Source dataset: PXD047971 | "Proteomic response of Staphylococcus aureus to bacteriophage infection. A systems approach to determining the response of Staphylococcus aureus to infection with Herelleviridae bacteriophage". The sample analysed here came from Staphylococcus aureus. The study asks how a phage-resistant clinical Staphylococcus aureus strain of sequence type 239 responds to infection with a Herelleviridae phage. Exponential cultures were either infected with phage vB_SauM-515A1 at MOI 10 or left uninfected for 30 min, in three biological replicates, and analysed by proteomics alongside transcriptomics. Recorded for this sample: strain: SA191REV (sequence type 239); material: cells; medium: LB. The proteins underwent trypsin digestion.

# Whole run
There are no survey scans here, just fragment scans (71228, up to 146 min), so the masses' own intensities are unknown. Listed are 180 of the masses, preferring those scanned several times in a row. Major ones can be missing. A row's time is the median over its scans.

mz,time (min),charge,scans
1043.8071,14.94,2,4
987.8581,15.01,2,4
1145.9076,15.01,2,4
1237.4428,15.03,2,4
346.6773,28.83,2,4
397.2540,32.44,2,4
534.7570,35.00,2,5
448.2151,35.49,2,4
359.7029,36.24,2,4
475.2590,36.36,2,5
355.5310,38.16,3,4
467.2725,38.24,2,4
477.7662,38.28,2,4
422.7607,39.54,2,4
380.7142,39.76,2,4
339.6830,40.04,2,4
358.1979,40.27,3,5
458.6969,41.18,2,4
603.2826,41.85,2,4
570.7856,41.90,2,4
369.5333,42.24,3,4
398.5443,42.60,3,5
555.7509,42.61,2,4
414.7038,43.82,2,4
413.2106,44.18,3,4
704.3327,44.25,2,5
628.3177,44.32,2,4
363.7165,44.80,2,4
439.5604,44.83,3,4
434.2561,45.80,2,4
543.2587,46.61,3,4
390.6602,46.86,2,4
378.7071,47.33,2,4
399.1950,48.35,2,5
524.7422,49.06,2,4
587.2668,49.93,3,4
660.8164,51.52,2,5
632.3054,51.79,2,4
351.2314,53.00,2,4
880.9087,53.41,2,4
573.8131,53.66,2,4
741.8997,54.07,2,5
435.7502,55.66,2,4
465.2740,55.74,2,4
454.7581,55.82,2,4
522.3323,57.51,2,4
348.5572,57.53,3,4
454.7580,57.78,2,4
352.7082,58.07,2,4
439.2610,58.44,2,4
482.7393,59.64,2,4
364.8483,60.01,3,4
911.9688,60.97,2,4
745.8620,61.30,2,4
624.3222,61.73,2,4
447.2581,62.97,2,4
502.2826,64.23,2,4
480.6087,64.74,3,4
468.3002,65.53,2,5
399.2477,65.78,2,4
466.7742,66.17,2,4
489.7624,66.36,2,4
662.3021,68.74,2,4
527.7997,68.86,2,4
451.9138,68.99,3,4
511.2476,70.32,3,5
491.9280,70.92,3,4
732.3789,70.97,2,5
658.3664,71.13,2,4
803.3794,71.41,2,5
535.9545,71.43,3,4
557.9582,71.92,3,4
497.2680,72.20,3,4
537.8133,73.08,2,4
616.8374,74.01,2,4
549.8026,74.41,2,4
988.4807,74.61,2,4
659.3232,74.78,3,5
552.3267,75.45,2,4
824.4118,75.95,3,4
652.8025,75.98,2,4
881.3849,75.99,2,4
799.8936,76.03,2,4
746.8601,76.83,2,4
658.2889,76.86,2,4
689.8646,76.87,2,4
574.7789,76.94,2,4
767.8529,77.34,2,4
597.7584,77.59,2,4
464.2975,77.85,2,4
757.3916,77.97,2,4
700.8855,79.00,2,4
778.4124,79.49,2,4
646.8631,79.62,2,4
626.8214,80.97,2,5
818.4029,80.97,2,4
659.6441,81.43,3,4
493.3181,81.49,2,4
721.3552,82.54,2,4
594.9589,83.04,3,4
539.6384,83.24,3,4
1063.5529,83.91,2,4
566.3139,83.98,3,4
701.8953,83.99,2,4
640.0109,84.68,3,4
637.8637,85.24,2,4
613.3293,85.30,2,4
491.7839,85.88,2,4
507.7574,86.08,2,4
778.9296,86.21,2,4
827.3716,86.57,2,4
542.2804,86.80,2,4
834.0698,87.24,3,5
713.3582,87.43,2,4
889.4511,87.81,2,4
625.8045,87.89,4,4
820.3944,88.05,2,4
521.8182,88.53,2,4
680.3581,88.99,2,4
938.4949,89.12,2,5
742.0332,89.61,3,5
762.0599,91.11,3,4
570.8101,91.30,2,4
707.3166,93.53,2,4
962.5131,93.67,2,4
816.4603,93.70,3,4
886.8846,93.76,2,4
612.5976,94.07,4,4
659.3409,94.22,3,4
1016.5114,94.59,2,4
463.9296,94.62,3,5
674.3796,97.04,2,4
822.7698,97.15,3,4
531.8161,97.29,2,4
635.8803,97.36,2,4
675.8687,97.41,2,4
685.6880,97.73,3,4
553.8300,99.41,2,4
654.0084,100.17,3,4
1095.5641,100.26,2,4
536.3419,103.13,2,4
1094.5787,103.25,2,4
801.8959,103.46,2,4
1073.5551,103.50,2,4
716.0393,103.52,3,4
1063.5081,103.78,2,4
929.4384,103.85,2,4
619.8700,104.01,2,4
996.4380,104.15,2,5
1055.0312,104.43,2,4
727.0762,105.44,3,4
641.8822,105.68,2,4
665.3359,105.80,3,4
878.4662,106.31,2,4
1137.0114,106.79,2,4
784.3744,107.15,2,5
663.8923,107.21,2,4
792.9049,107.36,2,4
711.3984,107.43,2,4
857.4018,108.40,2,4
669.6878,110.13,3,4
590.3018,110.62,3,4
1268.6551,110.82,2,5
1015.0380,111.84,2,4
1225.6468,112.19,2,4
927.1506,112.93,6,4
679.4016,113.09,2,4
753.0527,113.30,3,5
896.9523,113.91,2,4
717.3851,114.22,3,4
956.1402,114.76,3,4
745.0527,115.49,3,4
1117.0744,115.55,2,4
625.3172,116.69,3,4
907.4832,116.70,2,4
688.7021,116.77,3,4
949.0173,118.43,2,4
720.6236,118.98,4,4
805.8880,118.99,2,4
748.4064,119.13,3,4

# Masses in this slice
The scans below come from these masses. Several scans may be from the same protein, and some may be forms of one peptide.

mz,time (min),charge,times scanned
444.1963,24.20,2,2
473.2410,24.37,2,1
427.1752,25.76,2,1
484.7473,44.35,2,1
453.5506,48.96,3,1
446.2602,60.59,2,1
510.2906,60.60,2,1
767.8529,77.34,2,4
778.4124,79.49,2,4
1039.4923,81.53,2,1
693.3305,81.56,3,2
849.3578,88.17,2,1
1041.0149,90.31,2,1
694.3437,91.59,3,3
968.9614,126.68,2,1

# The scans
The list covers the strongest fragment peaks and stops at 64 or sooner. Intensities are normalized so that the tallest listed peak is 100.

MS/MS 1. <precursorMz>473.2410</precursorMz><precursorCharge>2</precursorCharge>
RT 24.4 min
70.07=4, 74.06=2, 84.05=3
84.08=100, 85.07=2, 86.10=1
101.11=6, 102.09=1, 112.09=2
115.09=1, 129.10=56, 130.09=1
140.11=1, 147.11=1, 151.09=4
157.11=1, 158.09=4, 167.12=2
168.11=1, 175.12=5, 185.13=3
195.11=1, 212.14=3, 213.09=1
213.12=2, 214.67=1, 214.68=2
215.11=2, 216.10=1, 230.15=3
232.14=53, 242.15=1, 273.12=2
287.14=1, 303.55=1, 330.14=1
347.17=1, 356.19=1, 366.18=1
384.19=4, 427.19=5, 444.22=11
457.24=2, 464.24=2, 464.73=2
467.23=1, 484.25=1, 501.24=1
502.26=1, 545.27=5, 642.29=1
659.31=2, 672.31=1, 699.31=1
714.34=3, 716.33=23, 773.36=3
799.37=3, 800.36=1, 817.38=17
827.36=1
Putative peptide: KTGNTPDGR
Probability correct: 0.99
Fragment ions: 70.07 immonium P, 74.06 immonium T, 84.08 immonium K-NH3, 101.11 a1, 112.09 immonium R-NH3, 157.11 y1-H2O, 158.09 y1-NH3, 175.12 y1, 212.14 b2-H2O, 213.09 internal PD, 213.12 b2-NH3, 215.11 y2-NH3, 216.10 internal NT, 230.15 b2, 232.14 y2, 273.12 internal TGN, 330.14 y3-NH3, 347.17 y3, 384.19 b4-NH3, 427.19 y4-NH3, 444.22 y4, 464.24 precursor-H2O²⁺, 464.73 precursor-NH3²⁺, 484.25 b5-H2O, 502.26 b5, 545.27 y5, 642.29 y6-NH3, 659.31 y6, 699.31 y7-NH3, 714.34 b7, 716.33 y7, 799.37 y8-H2O, 817.38 y8

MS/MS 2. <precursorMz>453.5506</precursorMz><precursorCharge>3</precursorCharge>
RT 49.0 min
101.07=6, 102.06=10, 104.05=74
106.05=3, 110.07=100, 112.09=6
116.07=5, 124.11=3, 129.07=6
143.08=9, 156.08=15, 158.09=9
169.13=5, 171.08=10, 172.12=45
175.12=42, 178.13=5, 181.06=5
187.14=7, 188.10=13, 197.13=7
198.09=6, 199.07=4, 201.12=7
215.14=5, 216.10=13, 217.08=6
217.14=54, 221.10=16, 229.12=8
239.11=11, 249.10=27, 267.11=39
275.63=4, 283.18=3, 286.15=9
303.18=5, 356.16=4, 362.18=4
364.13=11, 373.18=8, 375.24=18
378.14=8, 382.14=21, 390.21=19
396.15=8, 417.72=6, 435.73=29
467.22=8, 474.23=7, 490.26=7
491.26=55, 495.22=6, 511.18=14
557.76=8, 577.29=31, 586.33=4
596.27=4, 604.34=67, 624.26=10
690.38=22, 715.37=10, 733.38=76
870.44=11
Putative peptide: MLDEHEITSQR
Probability correct: 0.99
Fragment ions: 101.07 immonium Q, 102.06 immonium E, 104.05 immonium M, 110.07 immonium H, 112.09 immonium R-NH3, 158.09 y1-NH3, 175.12 y1, 187.14 internal IT-CO, 188.10 internal SQ-CO, 197.13 internal IT-H2O, 198.09 internal SQ-H2O, 201.12 internal LD-CO, 215.14 internal IT, 216.10 internal SQ, 217.14 a2, 229.12 internal LD, 239.11 internal EH-CO, 249.10 internal EH-H2O, 267.11 internal EH, 286.15 y2-NH3, 303.18 y2, 364.13 internal DEH-H2O, 373.18 y3-NH3, 378.14 internal EHE-H2O, 382.14 internal DEH, 390.21 y3, 396.15 internal EHE, 435.73 y7²⁺, 474.23 y4-NH3, 491.26 y4, 495.22 internal LDEH, 511.18 internal DEHE, 557.76 y9²⁺, 586.33 y5-H2O, 604.34 y5, 715.37 y6-H2O, 733.38 y6, 870.44 y7

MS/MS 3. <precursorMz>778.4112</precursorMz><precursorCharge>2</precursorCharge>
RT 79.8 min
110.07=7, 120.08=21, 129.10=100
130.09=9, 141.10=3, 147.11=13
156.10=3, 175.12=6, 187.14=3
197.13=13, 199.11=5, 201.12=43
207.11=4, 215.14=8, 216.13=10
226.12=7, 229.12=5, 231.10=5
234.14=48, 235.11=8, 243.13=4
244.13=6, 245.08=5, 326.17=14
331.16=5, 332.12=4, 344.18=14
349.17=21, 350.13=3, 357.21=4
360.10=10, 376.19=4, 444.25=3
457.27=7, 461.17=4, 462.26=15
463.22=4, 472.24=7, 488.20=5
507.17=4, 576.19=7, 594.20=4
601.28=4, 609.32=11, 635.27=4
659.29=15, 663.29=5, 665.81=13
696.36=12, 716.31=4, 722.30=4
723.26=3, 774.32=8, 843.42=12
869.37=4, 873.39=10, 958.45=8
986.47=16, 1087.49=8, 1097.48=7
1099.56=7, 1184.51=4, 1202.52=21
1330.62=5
Putative peptide: LTELILVDSMHER
Probability correct: 0.99
Fragment ions: 110.07 immonium H, 175.12 y1, 187.14 a2, 197.13 b2-H2O, 215.14 b2, 326.17 b3-H2O, 344.18 b3, 457.27 b4, 659.29 y5, 774.32 y6, 873.39 y7, 986.47 y8, 1099.56 y9

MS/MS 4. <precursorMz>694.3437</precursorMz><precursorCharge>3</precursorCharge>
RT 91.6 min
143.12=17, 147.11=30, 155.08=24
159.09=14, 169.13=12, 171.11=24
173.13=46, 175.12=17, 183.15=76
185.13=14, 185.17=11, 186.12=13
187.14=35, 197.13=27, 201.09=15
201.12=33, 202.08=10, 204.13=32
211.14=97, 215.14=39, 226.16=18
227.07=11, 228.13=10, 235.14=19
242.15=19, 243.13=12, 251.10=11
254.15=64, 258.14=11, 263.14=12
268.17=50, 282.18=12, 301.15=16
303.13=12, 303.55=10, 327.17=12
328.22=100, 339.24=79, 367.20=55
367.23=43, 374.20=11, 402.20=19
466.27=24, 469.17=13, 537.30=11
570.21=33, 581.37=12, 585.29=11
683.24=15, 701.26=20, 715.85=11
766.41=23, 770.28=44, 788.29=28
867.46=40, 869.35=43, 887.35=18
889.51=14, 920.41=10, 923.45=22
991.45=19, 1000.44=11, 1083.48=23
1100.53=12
Putative peptide: DSEHTMSVLTITSNVVYGK
Probability correct: 0.99
Fragment ions: 147.11 y1, 186.12 y2-H2O, 204.13 y2, 301.15 internal SNV, 303.13 internal TSN, 328.22 internal LTI, 367.20 y3, 402.20 internal TSNV, 466.27 y4, 469.17 b4, 570.21 b5, 683.24 b6-H2O, 701.26 b6, 766.41 y7, 770.28 b7-H2O, 788.29 b7, 867.46 y8, 869.35 b8-H2O, 887.35 b8, 1000.44 b9, 1083.48 b10-H2O

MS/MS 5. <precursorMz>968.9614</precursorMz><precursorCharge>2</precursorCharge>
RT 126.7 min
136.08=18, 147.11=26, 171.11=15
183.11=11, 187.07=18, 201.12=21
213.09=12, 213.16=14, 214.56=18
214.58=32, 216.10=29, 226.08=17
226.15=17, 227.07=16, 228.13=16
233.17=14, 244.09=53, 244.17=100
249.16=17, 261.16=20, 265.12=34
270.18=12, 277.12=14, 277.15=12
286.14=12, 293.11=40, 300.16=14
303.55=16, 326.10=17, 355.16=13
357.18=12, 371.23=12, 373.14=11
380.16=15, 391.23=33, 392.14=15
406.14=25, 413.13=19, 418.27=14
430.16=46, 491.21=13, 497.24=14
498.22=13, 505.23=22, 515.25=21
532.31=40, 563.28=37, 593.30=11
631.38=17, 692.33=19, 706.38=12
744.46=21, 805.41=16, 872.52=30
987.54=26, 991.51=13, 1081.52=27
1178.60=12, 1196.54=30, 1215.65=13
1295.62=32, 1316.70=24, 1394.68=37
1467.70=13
Putative peptide: NEEGLVVDFEIEGDFPK
Probability correct: 0.99
Fragment ions: 147.11 y1, 216.10 a2, 226.08 b2-H2O, 226.15 y2-H2O, 227.07 b2-NH3, 244.09 b2, 244.17 y2, 270.18 internal GLV, 300.16 internal EGL, 373.14 b3, 391.23 y3, 392.14 internal DFE, 413.13 b4-NH3, 430.16 b4, 491.21 internal VDFE, 505.23 internal DFEI, 563.28 y5, 692.33 y6, 805.41 y7, 1081.52 y9, 1196.54 y10, 1295.62 y11, 1394.68 y12

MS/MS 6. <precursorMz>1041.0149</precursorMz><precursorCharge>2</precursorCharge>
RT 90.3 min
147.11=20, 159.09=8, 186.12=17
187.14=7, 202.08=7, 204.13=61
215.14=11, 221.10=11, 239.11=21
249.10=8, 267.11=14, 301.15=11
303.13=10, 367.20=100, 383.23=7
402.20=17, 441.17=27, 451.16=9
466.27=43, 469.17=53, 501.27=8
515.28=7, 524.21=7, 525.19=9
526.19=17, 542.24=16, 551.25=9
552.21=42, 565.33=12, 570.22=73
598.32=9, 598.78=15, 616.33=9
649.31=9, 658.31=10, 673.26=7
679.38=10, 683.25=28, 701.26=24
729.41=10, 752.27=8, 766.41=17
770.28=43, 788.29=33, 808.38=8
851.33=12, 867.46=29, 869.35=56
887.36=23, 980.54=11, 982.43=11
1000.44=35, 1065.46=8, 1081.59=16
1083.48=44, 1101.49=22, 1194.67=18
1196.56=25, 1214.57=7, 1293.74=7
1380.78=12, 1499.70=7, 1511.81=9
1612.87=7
Same neutral mass as scan 4, at another charge. Shared peaks include that scan's b8, b9, y1, y2, y3, y4, y7 and y8.
Putative peptide: DSEHTMSVLTITSNVVYGK
Probability correct: 0.99
Fragment ions: 147.11 y1, 186.12 y2-H2O, 187.14 internal LT-CO, 202.08 internal SN, 204.13 y2, 215.14 internal LT, 221.10 internal HT-H2O, 239.11 internal HT, 249.10 internal EH-H2O, 267.11 internal EH, 301.15 internal SNV, 303.13 internal TSN, 367.20 y3, 402.20 internal TSNV, 441.17 a4, 451.16 b4-H2O, 466.27 y4, 469.17 b4, 542.24 b10-H2O²⁺, 551.25 b10²⁺, 552.21 b5-H2O, 565.33 y5, 570.22 b5, 598.78 b11-H2O²⁺, 649.31 b12-H2O²⁺, 658.31 b12²⁺, 673.26 a6, 679.38 y6, 683.25 b6-H2O, 701.26 b6, 766.41 y7, 770.28 b7-H2O, 788.29 b7, 808.38 b15²⁺, 867.46 y8, 869.35 b8-H2O, 887.36 b8, 980.54 y9, 982.43 b9-H2O, 1000.44 b9, 1081.59 y10, 1083.48 b10-H2O, 1101.49 b10, 1194.67 y11, 1196.56 b11-H2O, 1214.57 b11, 1293.74 y12, 1380.78 y13, 1511.81 y14, 1612.87 y15

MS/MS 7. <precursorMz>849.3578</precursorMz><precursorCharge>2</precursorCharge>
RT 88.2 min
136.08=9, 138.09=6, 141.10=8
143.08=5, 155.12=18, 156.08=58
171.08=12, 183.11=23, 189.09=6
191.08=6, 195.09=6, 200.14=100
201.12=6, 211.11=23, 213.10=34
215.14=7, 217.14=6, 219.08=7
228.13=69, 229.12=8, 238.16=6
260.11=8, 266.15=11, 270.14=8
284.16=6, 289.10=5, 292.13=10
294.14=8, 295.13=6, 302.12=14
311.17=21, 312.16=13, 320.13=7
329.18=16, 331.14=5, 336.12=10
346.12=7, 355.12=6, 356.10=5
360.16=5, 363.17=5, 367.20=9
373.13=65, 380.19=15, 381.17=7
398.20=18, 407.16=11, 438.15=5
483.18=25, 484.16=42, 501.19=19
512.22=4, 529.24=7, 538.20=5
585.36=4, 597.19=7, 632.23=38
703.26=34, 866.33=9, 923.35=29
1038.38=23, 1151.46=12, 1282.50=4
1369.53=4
Putative peptide: NLTSMLDGYAMQC[Carbamidomethyl]GH
Probability correct: 0.99
Fragment ions: 136.08 immonium Y, 156.08 y1, 171.08 internal TS-H2O, 189.09 internal TS, 191.08 internal SM-CO, 195.09 y2-H2O, 200.14 a2, 201.12 internal LD-CO, 211.11 b2-NH3, 213.10 y2, 215.14 internal LT, 219.08 internal SM, 228.13 b2, 229.12 internal LD, 260.11 internal MQ, 289.10 internal QC[Carbamidomethyl], 292.13 internal GYA, 302.12 internal TSM-H2O, 311.17 b3-H2O, 312.16 b3-NH3, 320.13 internal TSM, 329.18 b3, 331.14 internal AMQ, 336.12 internal DGY, 346.12 internal QC[Carbamidomethyl]G, 355.12 y3-H2O, 360.16 internal MLD, 373.13 y3, 398.20 b4-H2O, 407.16 internal DGYA, 483.18 y4-H2O, 484.16 y4-NH3, 501.19 y4, 529.24 b5-H2O, 632.23 y5, 703.26 y6, 866.33 y7, 923.35 y8, 1038.38 y9, 1151.46 y10, 1282.50 y11, 1369.53 y12

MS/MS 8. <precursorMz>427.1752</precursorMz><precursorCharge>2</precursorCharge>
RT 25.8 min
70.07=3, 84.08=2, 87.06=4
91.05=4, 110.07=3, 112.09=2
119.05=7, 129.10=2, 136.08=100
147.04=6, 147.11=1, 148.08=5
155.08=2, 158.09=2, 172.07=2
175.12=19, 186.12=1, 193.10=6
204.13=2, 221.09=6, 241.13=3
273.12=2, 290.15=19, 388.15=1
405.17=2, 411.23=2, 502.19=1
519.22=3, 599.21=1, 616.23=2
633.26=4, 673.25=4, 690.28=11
Putative peptide: YGNNDDR
Probability correct: 0.99
Fragment ions: 87.06 immonium N, 112.09 immonium R-NH3, 136.08 immonium Y, 158.09 y1-NH3, 172.07 internal GN, 175.12 y1, 193.10 a2, 221.09 b2, 273.12 y2-NH3, 290.15 y2, 388.15 y3-NH3, 405.17 y3, 502.19 y4-NH3, 519.22 y4, 616.23 y5-NH3, 633.26 y5, 673.25 y6-NH3, 690.28 y6

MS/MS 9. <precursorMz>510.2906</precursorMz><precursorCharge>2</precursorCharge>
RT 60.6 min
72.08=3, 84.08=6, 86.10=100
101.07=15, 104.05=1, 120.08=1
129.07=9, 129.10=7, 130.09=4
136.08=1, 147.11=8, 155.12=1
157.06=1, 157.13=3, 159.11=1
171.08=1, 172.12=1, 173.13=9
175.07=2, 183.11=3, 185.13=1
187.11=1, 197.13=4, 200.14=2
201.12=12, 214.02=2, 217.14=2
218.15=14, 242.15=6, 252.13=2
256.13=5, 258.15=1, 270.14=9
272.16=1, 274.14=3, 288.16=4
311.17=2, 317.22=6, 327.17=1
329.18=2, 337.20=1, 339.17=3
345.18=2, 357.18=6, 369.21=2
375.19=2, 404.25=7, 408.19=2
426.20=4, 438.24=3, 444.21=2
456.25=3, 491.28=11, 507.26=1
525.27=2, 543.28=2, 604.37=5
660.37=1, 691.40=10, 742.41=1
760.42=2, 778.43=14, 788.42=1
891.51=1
Putative peptide: GALSSLSSVAK
Probability correct: 0.99
Fragment ions: 72.08 immonium V, 84.08 immonium K-NH3, 86.10 immonium L/I, 101.07 a2, 129.07 b2, 129.10 y1-H2O, 130.09 y1-NH3, 147.11 y1, 157.06 internal SS-H2O, 157.13 internal AL-CO, 159.11 internal SV-CO, 175.07 internal SS, 185.13 internal AL, 187.11 internal SV, 200.14 y2-H2O, 201.12 y2-NH3, 218.15 y2, 242.15 b3, 256.13 internal SSV-H2O, 258.15 internal SVA, 270.14 internal LSS-H2O, 272.16 internal ALS, 274.14 internal SSV, 288.16 internal LSS, 311.17 b4-H2O, 317.22 y3, 329.18 b4, 337.20 y7-H2O²⁺, 345.18 internal SSVA, 375.19 internal SSLS, 404.25 y4, 491.28 y5, 604.37 y6, 691.40 y7, 760.42 y8-H2O, 778.43 y8, 891.51 y9

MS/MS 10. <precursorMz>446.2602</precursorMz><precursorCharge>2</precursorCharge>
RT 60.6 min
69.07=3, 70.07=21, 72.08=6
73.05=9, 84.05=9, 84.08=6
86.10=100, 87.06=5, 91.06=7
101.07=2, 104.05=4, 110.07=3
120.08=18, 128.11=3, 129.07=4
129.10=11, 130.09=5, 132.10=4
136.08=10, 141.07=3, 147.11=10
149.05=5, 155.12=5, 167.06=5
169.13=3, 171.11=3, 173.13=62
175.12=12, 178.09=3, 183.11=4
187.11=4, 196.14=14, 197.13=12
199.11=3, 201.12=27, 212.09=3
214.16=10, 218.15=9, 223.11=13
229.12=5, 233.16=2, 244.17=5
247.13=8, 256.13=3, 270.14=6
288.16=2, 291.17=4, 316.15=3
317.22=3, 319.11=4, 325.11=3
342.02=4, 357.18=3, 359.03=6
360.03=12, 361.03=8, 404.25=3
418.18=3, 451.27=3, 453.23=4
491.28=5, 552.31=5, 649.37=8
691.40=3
Relative to scan 9, the neutral mass is about 128.06 Da lighter. Recurring here: scan 9's y1, y2, y3, y4, y5 and y7. Moved by the same mass: that scan's b4 to 201.12 (b2 here).
Putative peptide: LSSLSSVAK
Probability correct: 0.99
Fragment ions: 72.08 immonium V, 84.08 immonium K-NH3, 86.10 immonium L/I, 129.10 y1-H2O, 130.09 y1-NH3, 147.11 y1, 171.11 internal VA, 173.13 a2, 183.11 b2-H2O, 187.11 internal SV, 201.12 b2, 218.15 y2, 270.14 b3-H2O, 288.16 b3, 317.22 y3, 404.25 y4, 491.28 y5, 691.40 y7

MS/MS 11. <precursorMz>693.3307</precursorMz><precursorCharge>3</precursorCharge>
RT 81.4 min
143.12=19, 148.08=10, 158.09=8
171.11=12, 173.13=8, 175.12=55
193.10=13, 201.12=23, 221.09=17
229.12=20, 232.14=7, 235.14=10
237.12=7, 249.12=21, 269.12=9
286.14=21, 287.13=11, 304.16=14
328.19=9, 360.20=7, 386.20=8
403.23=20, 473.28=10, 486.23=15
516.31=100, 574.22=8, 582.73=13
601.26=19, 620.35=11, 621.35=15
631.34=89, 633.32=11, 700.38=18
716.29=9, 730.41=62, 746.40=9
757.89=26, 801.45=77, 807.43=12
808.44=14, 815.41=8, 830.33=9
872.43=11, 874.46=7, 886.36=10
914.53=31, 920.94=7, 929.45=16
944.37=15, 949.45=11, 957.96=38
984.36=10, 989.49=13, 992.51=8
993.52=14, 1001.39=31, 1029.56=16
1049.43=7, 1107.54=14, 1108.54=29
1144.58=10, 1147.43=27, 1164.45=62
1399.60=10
Putative peptide: YGNNDDRVDDIAVDLVER
Probability correct: 0.99
Fragment ions: 143.12 internal AV-CO, 158.09 y1-NH3, 171.11 internal AV, 175.12 y1, 193.10 a2, 201.12 internal DI-CO, 221.09 b2, 229.12 internal DI, 286.14 internal AVD, 287.13 y2-NH3, 304.16 y2, 328.19 internal VDL, 386.20 y3-NH3, 403.23 y3, 486.23 internal DDRV, 516.31 y4, 574.22 b10-NH3²⁺, 582.73 b10²⁺, 631.34 y5, 700.38 y12²⁺, 730.41 y6, 757.89 y13²⁺, 801.45 y7, 815.41 y14²⁺, 872.43 y15²⁺, 914.53 y8, 920.94 y16-NH3²⁺, 929.45 y16²⁺, 949.45 y17-NH3²⁺, 957.96 y17²⁺, 1029.56 y9, 1049.43 b9, 1144.58 y10, 1147.43 b10-NH3, 1164.45 b10

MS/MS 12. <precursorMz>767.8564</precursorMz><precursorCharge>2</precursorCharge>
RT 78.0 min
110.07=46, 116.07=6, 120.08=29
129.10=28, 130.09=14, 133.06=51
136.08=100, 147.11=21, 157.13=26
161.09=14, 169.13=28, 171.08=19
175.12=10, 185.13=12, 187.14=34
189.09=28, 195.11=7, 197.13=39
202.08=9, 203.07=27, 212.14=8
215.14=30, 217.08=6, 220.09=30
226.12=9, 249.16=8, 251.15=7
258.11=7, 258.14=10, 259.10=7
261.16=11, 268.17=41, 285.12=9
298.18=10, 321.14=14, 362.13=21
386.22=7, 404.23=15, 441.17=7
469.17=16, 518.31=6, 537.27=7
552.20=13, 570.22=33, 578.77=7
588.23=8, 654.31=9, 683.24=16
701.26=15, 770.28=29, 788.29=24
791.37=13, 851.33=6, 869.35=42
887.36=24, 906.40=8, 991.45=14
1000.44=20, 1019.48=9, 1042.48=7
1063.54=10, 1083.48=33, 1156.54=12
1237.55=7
Relative to scan 4, the neutral mass is about 546.31 Da lighter. Recurring here: scan 4's b4, b5, b6, b7, b8 and b9. Shifted by that mass: scan 4's y7 to 220.09 (y2 here), y8 to 321.14 (y3 here).
Putative peptide: DSEHTMSVLTITSN
Probability correct: 0.99
Fragment ions: 110.07 immonium H, 133.06 y1, 202.08 y2-H2O, 203.07 b2, 220.09 y2, 321.14 y3, 441.17 a4, 469.17 b4, 552.20 b5-H2O, 570.22 b5, 683.24 b6-H2O, 701.26 b6, 770.28 b7-H2O, 788.29 b7, 869.35 b8-H2O, 887.36 b8, 1000.44 b9, 1083.48 b10-H2O

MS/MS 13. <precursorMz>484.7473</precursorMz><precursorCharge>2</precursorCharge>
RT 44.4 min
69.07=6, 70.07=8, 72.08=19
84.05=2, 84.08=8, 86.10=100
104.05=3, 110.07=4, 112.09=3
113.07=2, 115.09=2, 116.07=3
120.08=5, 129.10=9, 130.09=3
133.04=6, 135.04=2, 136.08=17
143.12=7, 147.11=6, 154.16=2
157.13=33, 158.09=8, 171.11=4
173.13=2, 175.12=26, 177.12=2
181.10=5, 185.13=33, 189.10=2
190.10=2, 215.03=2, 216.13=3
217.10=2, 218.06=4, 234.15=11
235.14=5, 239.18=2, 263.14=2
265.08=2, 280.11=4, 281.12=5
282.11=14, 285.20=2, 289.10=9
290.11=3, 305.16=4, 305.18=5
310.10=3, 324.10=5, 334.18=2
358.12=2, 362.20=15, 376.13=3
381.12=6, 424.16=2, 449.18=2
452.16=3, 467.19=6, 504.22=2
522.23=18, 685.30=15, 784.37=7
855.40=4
Putative peptide: IAVYC[Carbamidomethyl]GASK
Probability correct: 0.99
Fragment ions: 72.08 immonium V, 84.08 immonium K-NH3, 86.10 immonium L/I, 129.10 y1-H2O, 130.09 y1-NH3, 133.04 immonium C(cam), 136.08 immonium Y, 143.12 internal AV-CO, 147.11 y1, 157.13 a2, 171.11 internal AV, 185.13 b2, 216.13 y2-H2O, 218.06 internal C[Carbamidomethyl]G, 234.15 y2, 235.14 internal VY-CO, 263.14 internal VY, 289.10 internal C[Carbamidomethyl]GA, 305.18 y3, 324.10 internal YC[Carbamidomethyl], 334.18 internal AVY, 362.20 y4, 376.13 internal C[Carbamidomethyl]GAS, 381.12 internal YC[Carbamidomethyl]G, 452.16 internal YC[Carbamidomethyl]GA, 504.22 y5-H2O, 522.23 y5, 685.30 y6, 784.37 y7, 855.40 y8

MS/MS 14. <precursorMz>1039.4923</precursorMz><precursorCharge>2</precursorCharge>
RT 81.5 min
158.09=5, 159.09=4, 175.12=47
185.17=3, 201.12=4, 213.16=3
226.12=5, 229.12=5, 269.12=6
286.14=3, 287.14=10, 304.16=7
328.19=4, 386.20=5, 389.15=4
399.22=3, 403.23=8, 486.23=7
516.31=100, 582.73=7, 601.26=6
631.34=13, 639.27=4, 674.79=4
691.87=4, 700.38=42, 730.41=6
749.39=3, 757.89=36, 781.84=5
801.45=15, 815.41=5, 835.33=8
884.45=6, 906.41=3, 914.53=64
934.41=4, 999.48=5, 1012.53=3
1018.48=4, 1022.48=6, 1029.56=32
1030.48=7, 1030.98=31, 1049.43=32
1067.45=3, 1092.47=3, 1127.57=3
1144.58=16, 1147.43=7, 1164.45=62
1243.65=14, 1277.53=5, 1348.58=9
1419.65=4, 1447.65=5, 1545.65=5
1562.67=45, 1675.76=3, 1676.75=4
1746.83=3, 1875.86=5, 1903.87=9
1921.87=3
Same neutral mass as scan 11, in a different charge state and at about the same time. The peaks in common include scan 11's y6, y7, y8, y9, y10, y12²⁺, y13²⁺ and y14²⁺.
Putative peptide: YGNNDDRVDDIAVDLVER
Probability correct: 0.99
Fragment ions: 158.09 y1-NH3, 175.12 y1, 185.17 internal LV-CO, 201.12 internal DI-CO, 213.16 internal LV, 229.12 internal DI, 286.14 internal AVD, 287.14 y2-NH3, 304.16 y2, 328.19 internal VDL, 386.20 y3-NH3, 399.22 internal DIAV, 403.23 y3, 486.23 internal DDRV, 516.31 y4, 582.73 b10²⁺, 631.34 y5, 639.27 b11²⁺, 674.79 b12²⁺, 691.87 y12-NH3²⁺, 700.38 y12²⁺, 730.41 y6, 749.39 y13-NH3²⁺, 757.89 y13²⁺, 781.84 b14²⁺, 801.45 y7, 815.41 y14²⁺, 835.33 b7, 906.41 a8, 914.53 y8, 934.41 b8, 1012.53 y9-NH3, 1029.56 y9, 1030.98 precursor-NH3²⁺, 1049.43 b9, 1127.57 y10-NH3, 1144.58 y10, 1147.43 b10-NH3, 1164.45 b10, 1243.65 y11, 1277.53 b11, 1348.58 b12, 1419.65 a13, 1447.65 b13, 1545.65 b14-NH3, 1562.67 b14, 1675.76 b15, 1875.86 a17, 1903.87 b17

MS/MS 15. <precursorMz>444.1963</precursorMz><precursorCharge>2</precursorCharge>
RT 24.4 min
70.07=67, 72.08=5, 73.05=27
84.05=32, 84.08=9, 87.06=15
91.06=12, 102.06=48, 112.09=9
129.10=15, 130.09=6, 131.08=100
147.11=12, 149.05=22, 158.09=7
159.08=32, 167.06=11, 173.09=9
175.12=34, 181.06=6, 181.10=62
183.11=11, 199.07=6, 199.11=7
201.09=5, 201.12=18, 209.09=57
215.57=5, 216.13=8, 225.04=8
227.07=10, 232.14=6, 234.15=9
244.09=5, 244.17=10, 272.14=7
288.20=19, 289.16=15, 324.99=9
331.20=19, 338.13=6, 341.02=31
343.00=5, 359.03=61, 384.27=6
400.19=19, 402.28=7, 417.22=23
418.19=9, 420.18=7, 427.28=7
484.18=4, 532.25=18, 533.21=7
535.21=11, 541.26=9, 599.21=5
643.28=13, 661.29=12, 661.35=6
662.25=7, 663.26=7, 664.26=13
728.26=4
Putative peptide: EPEDQNR
Probability correct: 0.90
Fragment ions: 70.07 immonium P, 84.05 immonium E-H2O, 87.06 immonium N, 102.06 a1, 112.09 immonium R-NH3, 158.09 y1-NH3, 175.12 y1, 199.11 a2, 209.09 b2-H2O, 272.14 y2-NH3, 289.16 y2, 338.13 b3-H2O, 400.19 y3-NH3, 417.22 y3, 532.25 y4, 643.28 y5-H2O, 661.29 y5

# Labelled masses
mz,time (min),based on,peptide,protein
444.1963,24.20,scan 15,EPEDQNR,pflB
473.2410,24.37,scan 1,KTGNTPDGR,pflB
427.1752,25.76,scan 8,YGNNDDR,pflB
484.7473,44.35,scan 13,IAVYC[Carbamidomethyl]GASK,yvdD
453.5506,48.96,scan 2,MLDEHEITSQR,yvdD
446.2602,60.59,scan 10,LSSLSSVAK,pflB
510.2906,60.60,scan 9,GALSSLSSVAK,pflB
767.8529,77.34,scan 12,DSEHTMSVLTITSN,pflB
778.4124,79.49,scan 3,LTELILVDSMHER,yvdD
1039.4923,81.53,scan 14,YGNNDDRVDDIAVDLVER,pflB
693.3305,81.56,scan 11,YGNNDDRVDDIAVDLVER,pflB
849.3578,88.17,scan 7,NLTSMLDGYAMQC[Carbamidomethyl]GH,pflB
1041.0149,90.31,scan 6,DSEHTMSVLTITSNVVYGK,pflB
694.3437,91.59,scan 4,DSEHTMSVLTITSNVVYGK,pflB
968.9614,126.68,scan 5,NEEGLVVDFEIEGDFPK,pflB

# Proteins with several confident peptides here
- Scans 1, 4, 5, 6, 7, 8, 9, 10, 11, 12, 14 and 15: 10 peptides of Formate acetyltransferase (pflB, Q99WZ7). These scans cover residues 544-578, 591-618, 638-648 and 672-693 of its 749 residues.
- Scans 2, 3 and 13: 3 peptides of Cytokinin riboside 5'-monophosphate phosphoribohydrolase (yvdD, A0A8S1I7A5). These scans cover residues 4-12 and 67-90 of its 188 residues.